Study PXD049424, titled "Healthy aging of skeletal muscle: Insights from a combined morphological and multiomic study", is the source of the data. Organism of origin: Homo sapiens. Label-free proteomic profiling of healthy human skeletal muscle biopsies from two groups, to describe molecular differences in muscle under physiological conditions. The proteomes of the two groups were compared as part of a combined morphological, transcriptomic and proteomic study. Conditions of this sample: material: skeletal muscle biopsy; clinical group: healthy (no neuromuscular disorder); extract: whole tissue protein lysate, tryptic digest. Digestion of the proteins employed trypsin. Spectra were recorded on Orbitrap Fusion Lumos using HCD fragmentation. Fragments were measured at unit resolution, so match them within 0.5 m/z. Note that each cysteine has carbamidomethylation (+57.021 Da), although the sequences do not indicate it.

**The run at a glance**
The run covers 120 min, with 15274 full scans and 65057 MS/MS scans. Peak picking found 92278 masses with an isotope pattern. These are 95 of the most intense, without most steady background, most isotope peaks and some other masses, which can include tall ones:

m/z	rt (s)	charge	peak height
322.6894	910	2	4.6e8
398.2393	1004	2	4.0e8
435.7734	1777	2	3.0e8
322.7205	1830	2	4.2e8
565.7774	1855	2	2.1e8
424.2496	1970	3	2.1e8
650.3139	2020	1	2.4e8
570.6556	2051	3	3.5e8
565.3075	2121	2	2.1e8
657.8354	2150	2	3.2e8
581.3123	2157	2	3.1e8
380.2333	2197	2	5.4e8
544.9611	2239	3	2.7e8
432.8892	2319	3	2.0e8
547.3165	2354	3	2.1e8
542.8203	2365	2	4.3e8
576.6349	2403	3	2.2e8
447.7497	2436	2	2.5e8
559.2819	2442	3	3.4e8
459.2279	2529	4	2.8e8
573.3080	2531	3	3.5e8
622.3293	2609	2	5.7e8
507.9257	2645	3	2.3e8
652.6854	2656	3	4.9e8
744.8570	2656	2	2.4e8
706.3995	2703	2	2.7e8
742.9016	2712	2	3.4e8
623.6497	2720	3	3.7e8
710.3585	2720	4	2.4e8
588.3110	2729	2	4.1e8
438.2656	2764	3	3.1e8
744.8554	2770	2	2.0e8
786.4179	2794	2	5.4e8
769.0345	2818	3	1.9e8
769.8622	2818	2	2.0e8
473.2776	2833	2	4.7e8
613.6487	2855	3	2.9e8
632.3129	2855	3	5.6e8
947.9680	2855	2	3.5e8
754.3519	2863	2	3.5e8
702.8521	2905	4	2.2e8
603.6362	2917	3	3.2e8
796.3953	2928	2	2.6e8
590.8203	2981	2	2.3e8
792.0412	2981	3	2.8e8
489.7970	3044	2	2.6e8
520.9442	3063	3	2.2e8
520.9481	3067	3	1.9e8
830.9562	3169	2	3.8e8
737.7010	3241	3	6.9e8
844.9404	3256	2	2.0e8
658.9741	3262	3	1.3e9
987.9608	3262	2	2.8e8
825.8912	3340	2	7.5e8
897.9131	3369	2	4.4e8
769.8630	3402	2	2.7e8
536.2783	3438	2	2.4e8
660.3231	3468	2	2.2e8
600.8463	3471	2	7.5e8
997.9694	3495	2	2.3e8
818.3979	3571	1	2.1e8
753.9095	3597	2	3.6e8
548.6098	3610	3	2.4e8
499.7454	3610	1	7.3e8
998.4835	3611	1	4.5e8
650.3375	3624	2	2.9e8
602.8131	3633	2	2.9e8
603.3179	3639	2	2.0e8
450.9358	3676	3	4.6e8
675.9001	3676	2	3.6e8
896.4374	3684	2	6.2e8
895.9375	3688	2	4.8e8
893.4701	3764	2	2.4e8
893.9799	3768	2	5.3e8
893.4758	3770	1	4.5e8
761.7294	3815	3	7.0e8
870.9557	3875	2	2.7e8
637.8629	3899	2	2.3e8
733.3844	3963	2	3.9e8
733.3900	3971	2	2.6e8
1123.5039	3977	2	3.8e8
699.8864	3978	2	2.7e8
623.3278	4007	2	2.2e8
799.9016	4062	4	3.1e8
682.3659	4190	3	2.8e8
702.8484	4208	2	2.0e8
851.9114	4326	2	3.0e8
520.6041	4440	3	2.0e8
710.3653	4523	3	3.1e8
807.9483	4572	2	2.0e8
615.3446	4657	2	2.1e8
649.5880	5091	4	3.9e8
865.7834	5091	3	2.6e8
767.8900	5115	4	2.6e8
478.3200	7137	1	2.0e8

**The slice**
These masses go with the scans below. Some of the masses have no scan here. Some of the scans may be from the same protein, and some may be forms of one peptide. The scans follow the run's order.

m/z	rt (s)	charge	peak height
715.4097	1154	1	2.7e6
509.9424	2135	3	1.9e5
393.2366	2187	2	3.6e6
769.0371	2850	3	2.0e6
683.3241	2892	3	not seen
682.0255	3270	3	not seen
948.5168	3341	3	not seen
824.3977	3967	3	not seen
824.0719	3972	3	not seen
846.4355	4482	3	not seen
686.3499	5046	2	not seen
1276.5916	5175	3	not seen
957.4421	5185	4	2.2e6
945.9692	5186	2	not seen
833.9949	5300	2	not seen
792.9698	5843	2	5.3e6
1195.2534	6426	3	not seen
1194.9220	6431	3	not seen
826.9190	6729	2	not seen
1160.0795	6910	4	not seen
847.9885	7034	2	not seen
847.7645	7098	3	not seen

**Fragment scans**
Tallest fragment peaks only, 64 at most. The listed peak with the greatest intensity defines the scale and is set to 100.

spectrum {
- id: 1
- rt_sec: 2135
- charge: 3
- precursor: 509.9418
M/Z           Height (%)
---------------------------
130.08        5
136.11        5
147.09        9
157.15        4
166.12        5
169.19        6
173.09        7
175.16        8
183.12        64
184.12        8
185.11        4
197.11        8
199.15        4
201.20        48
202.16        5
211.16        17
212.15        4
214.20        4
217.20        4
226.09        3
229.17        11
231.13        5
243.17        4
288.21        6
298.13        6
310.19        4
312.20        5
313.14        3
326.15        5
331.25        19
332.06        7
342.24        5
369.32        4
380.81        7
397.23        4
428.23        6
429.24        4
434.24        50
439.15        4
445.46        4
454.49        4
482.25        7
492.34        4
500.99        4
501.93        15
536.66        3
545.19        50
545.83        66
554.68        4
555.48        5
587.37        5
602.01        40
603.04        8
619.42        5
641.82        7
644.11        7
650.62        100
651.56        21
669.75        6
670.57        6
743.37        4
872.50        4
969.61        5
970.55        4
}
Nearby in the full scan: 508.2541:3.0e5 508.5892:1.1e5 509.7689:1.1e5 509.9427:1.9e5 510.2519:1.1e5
Ion assignments:
175.16: y1
331.25: y2
380.81: y6^2
445.46: y7^2
501.93: y8^2
545.19: y9^2
602.01: y10^2
650.62: y11^2
229.17: b2
326.15: b3
439.15: b4
211.16: b2-H2O
201.20: a2
298.13: a3
434.24: b8^2 or y11^3
Match: EVPISLEVSQDRR - 99%
Source protein: Synemin (SYNM, O15061)

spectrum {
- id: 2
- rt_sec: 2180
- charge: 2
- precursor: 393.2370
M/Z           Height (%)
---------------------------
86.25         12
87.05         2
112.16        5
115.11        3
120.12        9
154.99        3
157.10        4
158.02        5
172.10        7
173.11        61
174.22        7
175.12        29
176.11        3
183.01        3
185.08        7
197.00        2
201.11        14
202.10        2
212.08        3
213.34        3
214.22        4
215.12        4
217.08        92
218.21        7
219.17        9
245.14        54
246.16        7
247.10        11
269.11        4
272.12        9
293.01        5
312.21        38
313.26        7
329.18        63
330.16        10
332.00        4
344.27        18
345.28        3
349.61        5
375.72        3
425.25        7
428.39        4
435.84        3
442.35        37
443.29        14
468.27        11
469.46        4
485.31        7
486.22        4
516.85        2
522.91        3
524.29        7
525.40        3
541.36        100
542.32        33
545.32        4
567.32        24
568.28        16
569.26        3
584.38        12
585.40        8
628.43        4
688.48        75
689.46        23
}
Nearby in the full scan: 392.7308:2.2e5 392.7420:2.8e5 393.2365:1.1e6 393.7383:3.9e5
Ion assignments:
175.12: y1
329.18: y3
442.35: y4
541.36: y5
688.48: y6
245.14: b2
344.27: b3
157.10: y1-H2O
214.22: y2-H2O
215.12: y2-NH3
312.21: y3-NH3
425.25: y4-NH3
524.29: y5-NH3
217.08: a2
86.25: immonium L/I
120.12: immonium F
443.29: y4 isotope
525.40: y5-NH3 isotope
542.32: y5 isotope
689.46: y6 isotope
Match: PFVIPGR - 85%

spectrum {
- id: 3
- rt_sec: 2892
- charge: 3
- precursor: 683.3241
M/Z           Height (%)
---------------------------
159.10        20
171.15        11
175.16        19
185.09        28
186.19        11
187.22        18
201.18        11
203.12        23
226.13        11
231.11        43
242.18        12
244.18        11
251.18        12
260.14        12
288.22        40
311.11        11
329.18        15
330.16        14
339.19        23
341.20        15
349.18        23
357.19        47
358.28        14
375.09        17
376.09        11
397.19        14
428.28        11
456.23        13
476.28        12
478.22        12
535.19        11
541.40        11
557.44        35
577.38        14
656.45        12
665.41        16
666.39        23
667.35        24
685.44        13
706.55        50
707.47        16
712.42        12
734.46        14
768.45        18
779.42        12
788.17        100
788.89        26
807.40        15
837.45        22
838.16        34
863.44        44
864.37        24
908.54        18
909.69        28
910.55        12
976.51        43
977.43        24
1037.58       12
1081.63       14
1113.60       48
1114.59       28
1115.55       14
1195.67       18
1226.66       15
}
Ion assignments:
175.16: y1
288.22: y2
476.28: y4
734.46: y6
863.44: y7
976.51: y8
1113.60: y9
557.44: y9^2
1226.66: y10
706.55: y12^2
788.17: y13^2
837.45: y14^2
909.69: y16^2
231.11: b2
375.09: b4
357.19: b4-H2O
456.23: b5-H2O
203.12: a2
260.14: a3
358.28: b4-H2O isotope
864.37: y7 isotope
977.43: y8 isotope
1114.59: y9 isotope
Match: DDGSVYGQIHIEEESTIR - 99%
Source protein: Synemin (SYNM, O15061)

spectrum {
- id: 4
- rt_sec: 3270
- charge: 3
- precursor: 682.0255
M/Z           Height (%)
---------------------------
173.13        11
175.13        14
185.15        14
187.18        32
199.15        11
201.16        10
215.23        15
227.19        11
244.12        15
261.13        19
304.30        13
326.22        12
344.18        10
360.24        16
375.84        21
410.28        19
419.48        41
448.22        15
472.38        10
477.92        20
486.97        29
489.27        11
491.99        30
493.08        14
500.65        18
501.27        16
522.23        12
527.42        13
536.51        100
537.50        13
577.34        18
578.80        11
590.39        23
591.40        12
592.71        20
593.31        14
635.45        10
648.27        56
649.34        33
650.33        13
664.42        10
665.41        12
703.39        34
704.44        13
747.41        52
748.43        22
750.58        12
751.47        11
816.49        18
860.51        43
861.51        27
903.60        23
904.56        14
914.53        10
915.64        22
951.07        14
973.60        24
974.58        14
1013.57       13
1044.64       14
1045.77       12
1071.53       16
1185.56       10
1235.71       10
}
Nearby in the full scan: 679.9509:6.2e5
Ion assignments:
175.13: y1
448.22: y3
577.34: y4
648.27: y5
747.41: y6
860.51: y7
973.60: y8
1044.64: y9
635.45: b5
375.84: b6^2
419.48: b7^2
1071.53: b9
536.51: b9^2
344.18: y2-NH3
491.99: b8-H2O^2
592.71: b10^2 or y15^3
748.43: y6 isotope
861.51: y7 isotope
974.58: y8 isotope
Match: LREVHDSYALLVAESWR - 99%
Source protein: Synemin (SYNM, O15061)

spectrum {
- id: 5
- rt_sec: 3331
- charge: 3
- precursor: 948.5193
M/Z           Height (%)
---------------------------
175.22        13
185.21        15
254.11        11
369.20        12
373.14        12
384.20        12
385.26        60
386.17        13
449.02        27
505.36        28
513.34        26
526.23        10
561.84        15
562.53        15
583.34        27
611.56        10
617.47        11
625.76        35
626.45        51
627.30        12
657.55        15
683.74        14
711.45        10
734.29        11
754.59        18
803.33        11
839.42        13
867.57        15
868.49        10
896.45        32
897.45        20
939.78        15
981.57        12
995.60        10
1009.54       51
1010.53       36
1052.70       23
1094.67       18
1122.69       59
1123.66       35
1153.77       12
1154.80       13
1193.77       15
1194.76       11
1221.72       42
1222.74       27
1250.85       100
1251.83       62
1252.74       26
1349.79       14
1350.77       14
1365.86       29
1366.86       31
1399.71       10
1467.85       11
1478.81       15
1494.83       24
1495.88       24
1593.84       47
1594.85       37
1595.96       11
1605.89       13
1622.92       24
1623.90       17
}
Ion assignments:
175.22: y1
385.26: y3
513.34: y4
626.45: y5
754.59: y6
867.57: y7
995.60: y8
1052.70: y9
1153.77: y10
1250.85: y11
1365.86: y12
683.74: y12^2
1494.83: y13
1622.92: y14
254.11: b2
369.20: b3
185.21: b3^2
583.34: b5
711.45: b6
839.42: b7
449.02: b8^2
1009.54: b9
505.36: b9^2
1122.69: b10
561.84: b10^2
1221.72: b11
611.56: b11^2
1349.79: b12
1478.81: b13
1593.84: b14
1605.89: y14-NH3
981.57: a9
1094.67: a10
896.45: b8 or b16^2
386.17: y3 isotope
627.30: y5 isotope
1010.53: b9 isotope
1123.66: b10 isotope
1222.74: b11 isotope
1251.83: y11 isotope
1350.77: b12 isotope
1366.86: y12 isotope
1495.88: y13 isotope
1594.85: b14 isotope
1623.90: y14 isotope
Match: RPDVDQQGLLVQEDPTGQLQLKPLR - 99%
Source protein: Xin actin-binding repeat-containing protein 1 (XIRP1, Q702N8)

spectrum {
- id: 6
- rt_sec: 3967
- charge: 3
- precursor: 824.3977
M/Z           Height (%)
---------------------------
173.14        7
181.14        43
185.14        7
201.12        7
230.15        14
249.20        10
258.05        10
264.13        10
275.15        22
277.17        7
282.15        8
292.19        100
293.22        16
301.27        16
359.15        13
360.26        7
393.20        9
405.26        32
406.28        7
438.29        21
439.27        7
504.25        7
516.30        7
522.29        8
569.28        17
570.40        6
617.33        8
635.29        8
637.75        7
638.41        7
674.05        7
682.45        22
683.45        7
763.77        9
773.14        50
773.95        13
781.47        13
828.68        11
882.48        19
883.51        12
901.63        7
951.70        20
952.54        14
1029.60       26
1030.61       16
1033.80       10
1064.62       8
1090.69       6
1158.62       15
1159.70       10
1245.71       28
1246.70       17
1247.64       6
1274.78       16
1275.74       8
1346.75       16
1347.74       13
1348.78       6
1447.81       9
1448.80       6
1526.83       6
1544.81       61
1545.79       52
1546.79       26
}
Ion assignments: none made
Match: unidentified

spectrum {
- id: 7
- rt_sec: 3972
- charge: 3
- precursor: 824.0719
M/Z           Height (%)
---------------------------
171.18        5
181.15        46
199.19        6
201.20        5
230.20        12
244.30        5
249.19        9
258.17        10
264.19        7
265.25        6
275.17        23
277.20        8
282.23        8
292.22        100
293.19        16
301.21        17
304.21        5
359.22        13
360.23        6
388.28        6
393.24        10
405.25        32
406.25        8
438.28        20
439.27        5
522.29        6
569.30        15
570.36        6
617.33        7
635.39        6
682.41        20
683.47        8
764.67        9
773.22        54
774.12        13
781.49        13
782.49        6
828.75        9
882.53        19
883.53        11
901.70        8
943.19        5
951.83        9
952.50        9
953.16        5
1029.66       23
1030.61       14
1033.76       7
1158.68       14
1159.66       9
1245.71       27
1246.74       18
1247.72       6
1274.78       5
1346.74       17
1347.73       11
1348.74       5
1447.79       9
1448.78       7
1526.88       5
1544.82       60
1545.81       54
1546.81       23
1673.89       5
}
Ion assignments:
244.30: y2
301.21: y3
438.28: y4
569.30: y5
682.41: y6
781.49: y7
882.53: y8
1029.66: y9
1158.68: y10
1245.71: y11
1346.74: y12
1447.79: y13
1544.82: y14
773.22: y14^2
1673.89: y15
901.70: y17^2
1033.76: y19^2
292.22: b2
405.25: b3
1526.88: y14-H2O
275.17: b2-NH3
388.28: b3-NH3
264.19: a2
951.83: b17^2 or y18^2
406.25: b3 isotope
439.27: y4 isotope
570.36: y5 isotope
683.47: y6 isotope
782.49: y7 isotope
883.53: y8 isotope
1030.61: y9 isotope
1159.66: y10 isotope
1246.74: y11 isotope
1347.73: y12 isotope
1448.78: y13 isotope
1545.81: y14 isotope
Match: YQLYTGAEPTTSEFTVLMHGPK - 99%
Source protein: Sarcalumenin (SRL, Q86TD4)

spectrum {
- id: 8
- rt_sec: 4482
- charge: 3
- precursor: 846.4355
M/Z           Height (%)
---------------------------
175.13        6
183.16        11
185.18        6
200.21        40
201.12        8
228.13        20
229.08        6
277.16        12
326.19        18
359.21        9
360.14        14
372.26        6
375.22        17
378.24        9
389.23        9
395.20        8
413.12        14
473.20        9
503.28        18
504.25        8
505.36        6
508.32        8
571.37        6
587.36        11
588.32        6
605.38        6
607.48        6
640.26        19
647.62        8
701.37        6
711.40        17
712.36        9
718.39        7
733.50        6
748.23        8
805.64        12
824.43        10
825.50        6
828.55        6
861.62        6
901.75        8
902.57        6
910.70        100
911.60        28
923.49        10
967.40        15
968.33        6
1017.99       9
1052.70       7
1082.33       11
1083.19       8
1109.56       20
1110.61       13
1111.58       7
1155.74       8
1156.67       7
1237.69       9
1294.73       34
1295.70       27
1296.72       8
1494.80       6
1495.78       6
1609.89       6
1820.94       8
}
Ion assignments:
175.13: y1
359.21: y3
503.28: y5
640.26: y6
711.40: y7
824.43: y8
923.49: y9
1052.70: y10
1109.56: y11
1237.69: y12
1294.73: y13
1494.80: y15
748.23: y15^2
1609.89: y16
805.64: y16^2
910.70: y18^2
607.48: y18^3
967.40: y19^2
1082.33: y21^2
1155.74: y22^2
228.13: b2
375.22: b3
605.38: b5
718.39: b6
587.36: b5-H2O
701.37: b6-NH3
200.21: a2
413.12: y8^2 or y12^3
1017.99: b19^2 or y20^2
712.36: y7 isotope
825.50: y8 isotope
1110.61: y11 isotope
1295.70: y13 isotope
1495.78: y15 isotope
Match: NLFETLPLDSIGQGEVLAHGSPSR - 99%
Source protein: Xin actin-binding repeat-containing protein 1 (XIRP1, Q702N8)

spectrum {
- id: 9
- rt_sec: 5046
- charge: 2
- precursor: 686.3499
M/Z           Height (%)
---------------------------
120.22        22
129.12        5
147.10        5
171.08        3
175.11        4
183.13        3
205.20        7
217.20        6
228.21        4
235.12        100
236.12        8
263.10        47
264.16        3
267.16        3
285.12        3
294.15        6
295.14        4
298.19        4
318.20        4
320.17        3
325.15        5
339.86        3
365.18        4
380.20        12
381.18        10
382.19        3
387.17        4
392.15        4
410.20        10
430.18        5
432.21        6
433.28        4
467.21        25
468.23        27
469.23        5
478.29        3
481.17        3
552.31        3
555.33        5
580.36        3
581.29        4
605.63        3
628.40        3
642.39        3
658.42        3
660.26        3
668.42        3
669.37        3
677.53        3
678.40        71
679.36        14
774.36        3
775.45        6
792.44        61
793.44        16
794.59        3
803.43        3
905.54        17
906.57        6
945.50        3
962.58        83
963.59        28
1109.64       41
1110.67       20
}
Ion assignments:
147.10: y1
294.15: y2
381.18: y3
468.23: y4
581.29: y5
678.40: y6
339.86: y6^2
792.44: y7
905.54: y8
962.58: y9
1109.64: y10
555.33: y10^2
263.10: b2
410.20: b3
467.21: b4
580.36: b5
129.12: y1-H2O
775.45: y7-NH3
945.50: y9-NH3
392.15: b3-H2O
235.12: a2
552.31: a5
120.22: immonium F
469.23: y4 isotope
679.36: y6 isotope
793.44: y7 isotope
906.57: y8 isotope
963.59: y9 isotope
1110.67: y10 isotope
Match: DFFGINPISSFK - 99%
Source protein: Sarcalumenin (SRL, Q86TD4)

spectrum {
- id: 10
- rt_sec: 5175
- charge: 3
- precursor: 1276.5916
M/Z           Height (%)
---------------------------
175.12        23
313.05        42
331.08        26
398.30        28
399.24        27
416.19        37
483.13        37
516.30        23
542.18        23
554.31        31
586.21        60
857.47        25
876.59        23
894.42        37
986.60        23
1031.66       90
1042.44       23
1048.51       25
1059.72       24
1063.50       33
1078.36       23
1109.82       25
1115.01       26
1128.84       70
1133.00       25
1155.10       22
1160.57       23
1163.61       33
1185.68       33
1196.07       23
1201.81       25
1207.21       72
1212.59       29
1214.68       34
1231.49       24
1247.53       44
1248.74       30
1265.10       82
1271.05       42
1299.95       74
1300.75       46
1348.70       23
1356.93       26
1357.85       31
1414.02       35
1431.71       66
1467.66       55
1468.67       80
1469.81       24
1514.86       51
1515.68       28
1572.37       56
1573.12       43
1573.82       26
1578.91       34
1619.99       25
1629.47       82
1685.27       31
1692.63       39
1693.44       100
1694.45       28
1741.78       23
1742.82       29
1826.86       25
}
Ion assignments:
175.12: y1
894.42: y7
1031.66: y8
516.30: y8^2
1247.53: y10
1467.66: y12
1826.86: y15
1163.61: y19^2
1207.21: y20^2
1299.95: y21^2
1357.85: y22^2
1414.02: y23^2
1514.86: y25^2
1572.37: y26^2
1048.51: y26^3
1109.82: y28^3
1692.63: y29^2
1128.84: y29^3
1185.68: y31^3
1214.68: y32^3
331.08: b4
1348.70: y22-H2O^2
1619.99: y27-H2O^2
313.05: b4-H2O
483.13: b6-H2O
554.31: b7-H2O
Match: EGSGIGAIDSNLDWSHNFTN(deam)MLGYTDHQFTELTR - 55% / EGSGIGAIDSNLDWSHN(deam)FTNMLGYTDHQFTELTR - 25%
The doubt is over which residue is modified.
Source protein: Citrate synthase, mitochondrial (CS, O75390), if the peptide is right

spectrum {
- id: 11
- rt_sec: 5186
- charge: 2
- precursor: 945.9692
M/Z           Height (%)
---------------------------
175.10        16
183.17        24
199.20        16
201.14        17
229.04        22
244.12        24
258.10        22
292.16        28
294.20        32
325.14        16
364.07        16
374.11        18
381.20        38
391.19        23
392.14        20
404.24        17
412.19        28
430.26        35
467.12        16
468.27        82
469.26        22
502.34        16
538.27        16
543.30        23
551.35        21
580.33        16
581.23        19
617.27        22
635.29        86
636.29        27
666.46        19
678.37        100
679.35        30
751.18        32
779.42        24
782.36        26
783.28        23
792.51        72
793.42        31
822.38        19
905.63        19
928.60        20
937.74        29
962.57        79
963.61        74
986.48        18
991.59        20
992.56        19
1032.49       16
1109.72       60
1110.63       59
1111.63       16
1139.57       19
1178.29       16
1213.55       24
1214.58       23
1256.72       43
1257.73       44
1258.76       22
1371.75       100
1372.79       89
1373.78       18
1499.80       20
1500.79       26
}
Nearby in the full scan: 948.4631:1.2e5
Ion assignments:
294.20: y2
381.20: y3
468.27: y4
581.23: y5
678.37: y6
792.51: y7
905.63: y8
962.57: y9
1109.72: y10
1256.72: y11
1371.75: y12
1499.80: y13
229.04: b2
392.14: b3
635.29: b5
782.36: b6
986.48: b8
1213.55: b10
374.11: b3-H2O
502.34: b4-H2O
617.27: b5-H2O
201.14: a2
469.26: y4 isotope
636.29: b5 isotope
679.35: y6 isotope
793.42: y7 isotope
1214.58: b10 isotope
1372.79: y12 isotope
Match: (fo)-EAYKDFFGINPISSFK - 45%
Source protein: Sarcalumenin (SRL, Q86TD4), if the peptide is right

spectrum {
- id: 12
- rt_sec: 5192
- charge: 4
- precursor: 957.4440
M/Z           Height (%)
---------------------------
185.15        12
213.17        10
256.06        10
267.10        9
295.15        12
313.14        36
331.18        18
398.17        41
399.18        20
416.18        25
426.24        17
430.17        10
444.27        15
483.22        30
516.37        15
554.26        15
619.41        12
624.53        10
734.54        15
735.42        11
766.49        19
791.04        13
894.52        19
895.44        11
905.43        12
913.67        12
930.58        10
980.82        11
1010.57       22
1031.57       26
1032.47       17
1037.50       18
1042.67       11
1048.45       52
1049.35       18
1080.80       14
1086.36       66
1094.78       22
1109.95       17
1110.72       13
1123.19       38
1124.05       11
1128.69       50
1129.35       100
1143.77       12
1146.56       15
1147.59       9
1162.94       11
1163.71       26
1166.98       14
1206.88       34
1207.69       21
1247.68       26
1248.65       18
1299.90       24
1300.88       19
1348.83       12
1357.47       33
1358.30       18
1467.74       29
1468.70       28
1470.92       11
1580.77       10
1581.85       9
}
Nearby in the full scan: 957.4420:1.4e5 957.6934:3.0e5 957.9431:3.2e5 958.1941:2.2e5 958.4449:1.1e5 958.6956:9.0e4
Ion assignments:
619.41: y5
766.49: y6
894.52: y7
1031.57: y8
516.37: y8^2
1146.56: y9
1247.68: y10
624.53: y10^2
1467.74: y12
734.54: y12^2
1580.77: y13
791.04: y13^2
913.67: y15^2
1037.50: y17^2
1094.78: y18^2
1162.94: y19^2
1206.88: y20^2
1299.90: y21^2
1357.47: y22^2
905.43: y22^3
1470.92: y24^2
1048.45: y26^3
1128.69: y29^3
331.18: b4
444.27: b5
256.06: b3-H2O
313.14: b4-H2O
426.24: b5-H2O
483.22: b6-H2O
554.26: b7-H2O
895.44: y7 isotope
1032.47: y8 isotope
1147.59: y9 isotope
1248.65: y10 isotope
1468.70: y12 isotope
1581.85: y13 isotope
Match: EGSGIGAIDSNLDWSHNFTNMLGYTDHQFTELTR - 99%
Source protein: Citrate synthase, mitochondrial (CS, O75390)

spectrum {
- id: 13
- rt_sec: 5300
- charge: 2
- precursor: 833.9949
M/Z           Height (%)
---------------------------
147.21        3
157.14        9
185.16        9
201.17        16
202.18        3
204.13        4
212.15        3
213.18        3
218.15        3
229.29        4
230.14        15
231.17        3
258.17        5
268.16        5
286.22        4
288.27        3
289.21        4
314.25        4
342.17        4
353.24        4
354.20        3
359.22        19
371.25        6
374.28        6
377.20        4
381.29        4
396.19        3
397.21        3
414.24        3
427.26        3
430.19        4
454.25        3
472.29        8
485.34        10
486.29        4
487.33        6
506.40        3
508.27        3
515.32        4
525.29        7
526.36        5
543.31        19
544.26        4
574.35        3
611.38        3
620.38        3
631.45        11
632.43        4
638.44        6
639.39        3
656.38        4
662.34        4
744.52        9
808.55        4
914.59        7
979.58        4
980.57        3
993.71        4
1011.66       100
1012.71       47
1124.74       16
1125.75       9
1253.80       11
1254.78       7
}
Ion assignments:
147.21: y1
204.13: y2
374.28: y4
487.33: y5
574.35: y6
631.45: y7
744.52: y8
914.59: y10
1011.66: y11
506.40: y11^2
1124.74: y12
1253.80: y13
185.16: b2
286.22: b3
414.24: b4
543.31: b5
656.38: b6
993.71: y11-H2O
268.16: b3-H2O
396.19: b4-H2O
525.29: b5-H2O
638.44: b6-H2O
157.14: a2
258.17: a3
515.32: a5
544.26: b5 isotope
632.43: y7 isotope
1012.71: y11 isotope
1125.75: y12 isotope
1254.78: y13 isotope
Match: AITQELPGLLGSLGLGK - 99%
Source protein: Sarcalumenin (SRL, Q86TD4)

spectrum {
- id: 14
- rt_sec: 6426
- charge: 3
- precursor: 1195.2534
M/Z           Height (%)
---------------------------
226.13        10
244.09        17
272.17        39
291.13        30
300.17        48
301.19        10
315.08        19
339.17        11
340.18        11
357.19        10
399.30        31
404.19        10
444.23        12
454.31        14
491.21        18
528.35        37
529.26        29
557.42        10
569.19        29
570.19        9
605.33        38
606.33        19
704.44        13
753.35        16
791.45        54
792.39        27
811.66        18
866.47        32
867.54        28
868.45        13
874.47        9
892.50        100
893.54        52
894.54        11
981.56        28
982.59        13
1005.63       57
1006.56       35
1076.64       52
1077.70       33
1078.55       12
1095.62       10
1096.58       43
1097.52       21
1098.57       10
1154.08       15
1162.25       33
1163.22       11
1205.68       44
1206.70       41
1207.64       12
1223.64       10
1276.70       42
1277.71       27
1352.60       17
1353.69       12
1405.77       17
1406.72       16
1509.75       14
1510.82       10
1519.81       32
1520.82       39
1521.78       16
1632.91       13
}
Ion assignments:
291.13: y3
404.19: y4
605.33: y6
704.44: y7
791.45: y8
892.50: y9
1005.63: y10
1076.64: y11
1205.68: y12
1276.70: y13
1405.77: y14
1519.81: y15
1632.91: y16
300.17: b2
399.30: b3
528.35: b4
753.35: b6
866.47: b7
1096.58: b9
811.66: b14^2
1154.08: b20^2
874.47: y9-H2O
272.17: a2
491.21: y5 or b8^2
981.56: b8 or y19^2
606.33: y6 isotope
792.39: y8 isotope
893.54: y9 isotope
1006.56: y10 isotope
1077.70: y11 isotope
1097.52: b9 isotope
1206.70: y12 isotope
1277.71: y13 isotope
1406.72: y14 isotope
Match: WLVEPQIDDPNSNLEEAINEAEAITSVNSLGSK selected as M+1 - 65% / WLVEPQIDDPNSN(deam)LEEAINEAEAITSVNSLGSK - 15% / WLVEPQIDDPN(deam)SNLEEAINEAEAITSVNSLGSK - 5%
Source protein: Endonuclease domain-containing 1 protein (ENDOD1, O94919)

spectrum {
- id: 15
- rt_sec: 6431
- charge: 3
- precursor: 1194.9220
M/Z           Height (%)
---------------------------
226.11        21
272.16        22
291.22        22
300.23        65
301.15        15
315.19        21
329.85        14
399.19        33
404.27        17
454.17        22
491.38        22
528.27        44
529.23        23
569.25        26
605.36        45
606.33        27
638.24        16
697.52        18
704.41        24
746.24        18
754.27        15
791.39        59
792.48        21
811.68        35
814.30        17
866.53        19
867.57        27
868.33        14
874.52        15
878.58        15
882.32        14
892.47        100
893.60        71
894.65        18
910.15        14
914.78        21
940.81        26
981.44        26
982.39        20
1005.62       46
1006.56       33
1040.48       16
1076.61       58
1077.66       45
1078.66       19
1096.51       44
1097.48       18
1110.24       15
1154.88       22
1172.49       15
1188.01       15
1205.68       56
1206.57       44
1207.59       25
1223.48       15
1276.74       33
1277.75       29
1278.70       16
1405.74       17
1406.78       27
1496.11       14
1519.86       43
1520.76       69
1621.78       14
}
Ion assignments:
291.22: y3
404.27: y4
491.38: y5
605.36: y6
704.41: y7
791.39: y8
892.47: y9
1005.62: y10
1076.61: y11
1205.68: y12
1276.74: y13
1405.74: y14
1519.86: y15
300.23: b2
399.19: b3
528.27: b4
866.53: b7
1096.51: b9
1621.78: b14
940.81: b16^2
874.52: y9-H2O
1406.78: y27-H2O^2
272.16: a2
981.44: b8 or y19^2
792.48: y8 isotope
893.60: y9 isotope
1006.56: y10 isotope
1077.66: y11 isotope
1097.48: b9 isotope
1206.57: y12 isotope
1277.75: y13 isotope
Match: WLVEPQIDDPNSNLEEAINEAEAITSVNSLGSK - 99%
Source protein: Endonuclease domain-containing 1 protein (ENDOD1, O94919)

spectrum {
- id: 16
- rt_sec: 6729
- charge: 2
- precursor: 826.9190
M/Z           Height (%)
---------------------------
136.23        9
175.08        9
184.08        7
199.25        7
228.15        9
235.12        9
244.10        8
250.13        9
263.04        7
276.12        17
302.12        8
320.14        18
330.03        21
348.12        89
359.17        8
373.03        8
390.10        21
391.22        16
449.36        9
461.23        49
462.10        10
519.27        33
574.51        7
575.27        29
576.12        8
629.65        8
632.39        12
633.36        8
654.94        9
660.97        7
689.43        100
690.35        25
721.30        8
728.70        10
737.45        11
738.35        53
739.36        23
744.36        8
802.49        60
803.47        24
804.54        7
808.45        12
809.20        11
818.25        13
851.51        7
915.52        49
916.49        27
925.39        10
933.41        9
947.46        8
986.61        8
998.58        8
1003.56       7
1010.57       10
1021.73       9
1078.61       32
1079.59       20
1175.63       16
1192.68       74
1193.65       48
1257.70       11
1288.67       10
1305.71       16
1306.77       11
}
Ion assignments:
175.08: y1
276.12: y2
390.10: y3
519.27: y4
632.39: y5
689.43: y6
802.49: y7
915.52: y8
1078.61: y9
1192.68: y10
1305.71: y11
348.12: b3
461.23: b4
575.27: b5
738.35: b6
851.51: b7
1175.63: y10-NH3
1288.67: y11-NH3
199.25: b2-H2O
721.30: b6-NH3
947.46: b8-NH3
1003.56: b9-H2O
320.14: a3
818.25: precursor-H2O^2
136.23: immonium Y
462.10: b4 isotope
576.12: b5 isotope
690.35: y6 isotope
739.36: b6 isotope
803.47: y7 isotope
916.49: y8 isotope
1079.59: y9 isotope
1193.65: y10 isotope
1306.77: y11 isotope
Match: (fo)-STMINYLLGLENTR - 90%
Source protein: Sarcalumenin (SRL, Q86TD4)

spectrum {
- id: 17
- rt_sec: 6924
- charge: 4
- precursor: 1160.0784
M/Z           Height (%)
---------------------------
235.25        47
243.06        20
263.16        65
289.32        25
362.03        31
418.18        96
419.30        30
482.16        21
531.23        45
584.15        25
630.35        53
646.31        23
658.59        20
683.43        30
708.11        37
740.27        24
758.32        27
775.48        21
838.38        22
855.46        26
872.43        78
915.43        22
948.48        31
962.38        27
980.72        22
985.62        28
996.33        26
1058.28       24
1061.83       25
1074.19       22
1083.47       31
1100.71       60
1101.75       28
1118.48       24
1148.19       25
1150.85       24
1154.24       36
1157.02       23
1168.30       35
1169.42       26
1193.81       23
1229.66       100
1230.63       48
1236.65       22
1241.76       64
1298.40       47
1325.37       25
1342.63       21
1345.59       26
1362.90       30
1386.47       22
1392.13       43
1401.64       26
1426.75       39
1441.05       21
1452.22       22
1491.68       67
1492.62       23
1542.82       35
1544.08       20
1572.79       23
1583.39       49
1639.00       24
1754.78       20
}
Ion assignments:
289.32: y2
418.18: y3
531.23: y4
630.35: y5
758.32: y6
872.43: y7
985.62: y8
1100.71: y9
1229.66: y10
1342.63: y11
1542.82: y13
263.16: b2
683.43: b6
1168.30: b19^2
1241.76: b20^2
1298.40: b21^2
1426.75: b23^2
1491.68: b24^2
855.46: y7-NH3
948.48: b8-H2O
235.25: a2
419.30: y3 isotope
1101.75: y9 isotope
1230.63: y10 isotope
Match: VYVSSFWPQEYKPDTHQELFLQEEISLLEDLNQVIENR selected as M+1 - 80%
Source protein: Sarcalumenin (SRL, Q86TD4), if the peptide is right

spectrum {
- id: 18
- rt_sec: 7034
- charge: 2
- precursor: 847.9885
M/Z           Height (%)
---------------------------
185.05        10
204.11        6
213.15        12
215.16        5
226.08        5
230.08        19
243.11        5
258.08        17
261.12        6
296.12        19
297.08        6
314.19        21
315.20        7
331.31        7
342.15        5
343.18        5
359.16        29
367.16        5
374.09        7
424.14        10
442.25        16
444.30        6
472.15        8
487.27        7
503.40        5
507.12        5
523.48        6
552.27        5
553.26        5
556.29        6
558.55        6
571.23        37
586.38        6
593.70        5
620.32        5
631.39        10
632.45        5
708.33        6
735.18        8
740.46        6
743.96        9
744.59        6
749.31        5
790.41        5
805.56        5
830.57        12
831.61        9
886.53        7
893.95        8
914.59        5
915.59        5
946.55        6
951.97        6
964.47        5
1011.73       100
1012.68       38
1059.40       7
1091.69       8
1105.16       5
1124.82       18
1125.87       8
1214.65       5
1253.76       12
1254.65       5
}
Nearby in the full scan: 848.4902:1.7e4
Against scan 13, this peptide measures about 27.99 Da heavier. Shared peaks include that scan's y2, y5, y7, y8, y10, y11, y12 and y13. Moved by the same mass: scan 13's b2 to 213.15, b3 to 314.19, b4 to 442.25, b5 to 571.23.
Ion assignments:
204.11: y2
487.27: y5
631.39: y7
744.59: y8
914.59: y10
1011.73: y11
1124.82: y12
1253.76: y13
213.15: b2
314.19: b3
442.25: b4
571.23: b5
556.29: y6-H2O
296.12: b3-H2O
424.14: b4-H2O
185.05: a2
632.45: y7 isotope
1012.68: y11 isotope
1125.87: y12 isotope
1254.65: y13 isotope
Match: (fo)-AITQELPGLLGSLGLGK - 85%
Source protein: Sarcalumenin (SRL, Q86TD4)

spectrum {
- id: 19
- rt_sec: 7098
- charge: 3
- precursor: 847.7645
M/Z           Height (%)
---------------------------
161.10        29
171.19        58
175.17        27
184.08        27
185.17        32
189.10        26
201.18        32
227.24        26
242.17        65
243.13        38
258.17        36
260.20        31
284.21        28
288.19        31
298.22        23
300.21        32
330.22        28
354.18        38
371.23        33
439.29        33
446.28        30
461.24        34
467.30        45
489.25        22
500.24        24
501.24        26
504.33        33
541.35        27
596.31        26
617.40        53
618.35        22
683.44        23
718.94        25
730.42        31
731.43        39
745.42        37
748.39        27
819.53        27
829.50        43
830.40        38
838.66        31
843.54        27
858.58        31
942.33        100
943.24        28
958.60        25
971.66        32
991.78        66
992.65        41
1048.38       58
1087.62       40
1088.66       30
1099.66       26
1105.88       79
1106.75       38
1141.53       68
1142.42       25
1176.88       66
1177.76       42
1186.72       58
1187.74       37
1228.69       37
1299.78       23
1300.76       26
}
Ion assignments:
175.17: y1
288.19: y2
504.33: y4
617.40: y5
730.42: y6
843.54: y7
958.60: y8
1087.62: y9
1186.72: y10
1299.78: y11
718.94: y12^2
942.33: y16^2
991.78: y17^2
1048.38: y18^2
1105.88: y19^2
1141.53: y20^2
1176.88: y21^2
189.10: b2
260.20: b3
446.28: b5
242.17: b3-H2O
541.35: b6-H2O
161.10: a2
618.35: y5 isotope
1088.66: y9 isotope
1187.74: y10 isotope
Match: TSAADLVTETDHLVEDLIISELR selected as M+1 - 55%
Source protein: Inositol monophosphatase 2 (IMPA2, O14732), if the peptide is right

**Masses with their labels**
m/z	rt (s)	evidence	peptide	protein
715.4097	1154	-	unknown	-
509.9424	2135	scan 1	EVPISLEVSQDRR	SYNM
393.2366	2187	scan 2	PFVIPGR	-
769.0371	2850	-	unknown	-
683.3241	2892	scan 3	DDGSVYGQIHIEEESTIR	SYNM
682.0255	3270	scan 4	LREVHDSYALLVAESWR	SYNM
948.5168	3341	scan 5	RPDVDQQGLLVQEDPTGQLQLKPLR	XIRP1
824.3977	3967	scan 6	unknown	-
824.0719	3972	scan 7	YQLYTGAEPTTSEFTVLMHGPK	SRL
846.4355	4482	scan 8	NLFETLPLDSIGQGEVLAHGSPSR	XIRP1
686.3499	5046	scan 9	DFFGINPISSFK	SRL
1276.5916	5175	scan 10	EGSGIGAIDSNLDWSHNFTN(deam)MLGYTDHQFTELTR (uncertain)	CS, if the peptide is right
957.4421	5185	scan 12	EGSGIGAIDSNLDWSHNFTNMLGYTDHQFTELTR	CS
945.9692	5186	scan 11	(fo)-EAYKDFFGINPISSFK (only a guess)	SRL, if the peptide is right
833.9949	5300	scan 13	AITQELPGLLGSLGLGK	SRL
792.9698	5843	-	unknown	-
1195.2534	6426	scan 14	WLVEPQIDDPNSNLEEAINEAEAITSVNSLGSK selected as M+1 (modification uncertain)	ENDOD1
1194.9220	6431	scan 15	WLVEPQIDDPNSNLEEAINEAEAITSVNSLGSK	ENDOD1
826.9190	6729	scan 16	(fo)-STMINYLLGLENTR	SRL
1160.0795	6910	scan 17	VYVSSFWPQEYKPDTHQELFLQEEISLLEDLNQVIENR selected as M+1 (uncertain)	SRL, if the peptide is right
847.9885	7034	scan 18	(fo)-AITQELPGLLGSLGLGK	SRL
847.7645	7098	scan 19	TSAADLVTETDHLVEDLIISELR selected as M+1 (uncertain)	IMPA2, if the peptide is right

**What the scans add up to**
- Scans 1, 3 and 4: 3 peptides of Synemin (SYNM, O15061). These scans cover residues 180-196, 576-588 and 845-862 of its 1565 residues.
- Scans 5 and 8: 2 peptides of Xin actin-binding repeat-containing protein 1 (XIRP1, Q702N8). These scans cover residues 443-466 and 837-861 of its 1843 residues.
- Scans 7, 9, 13, 16 and 18: 4 peptides of Sarcalumenin (SRL, Q86TD4). These scans cover residues 107-142, 403-414 and 434-450 of its 473 residues. Scans 11 and 17 may belong here too.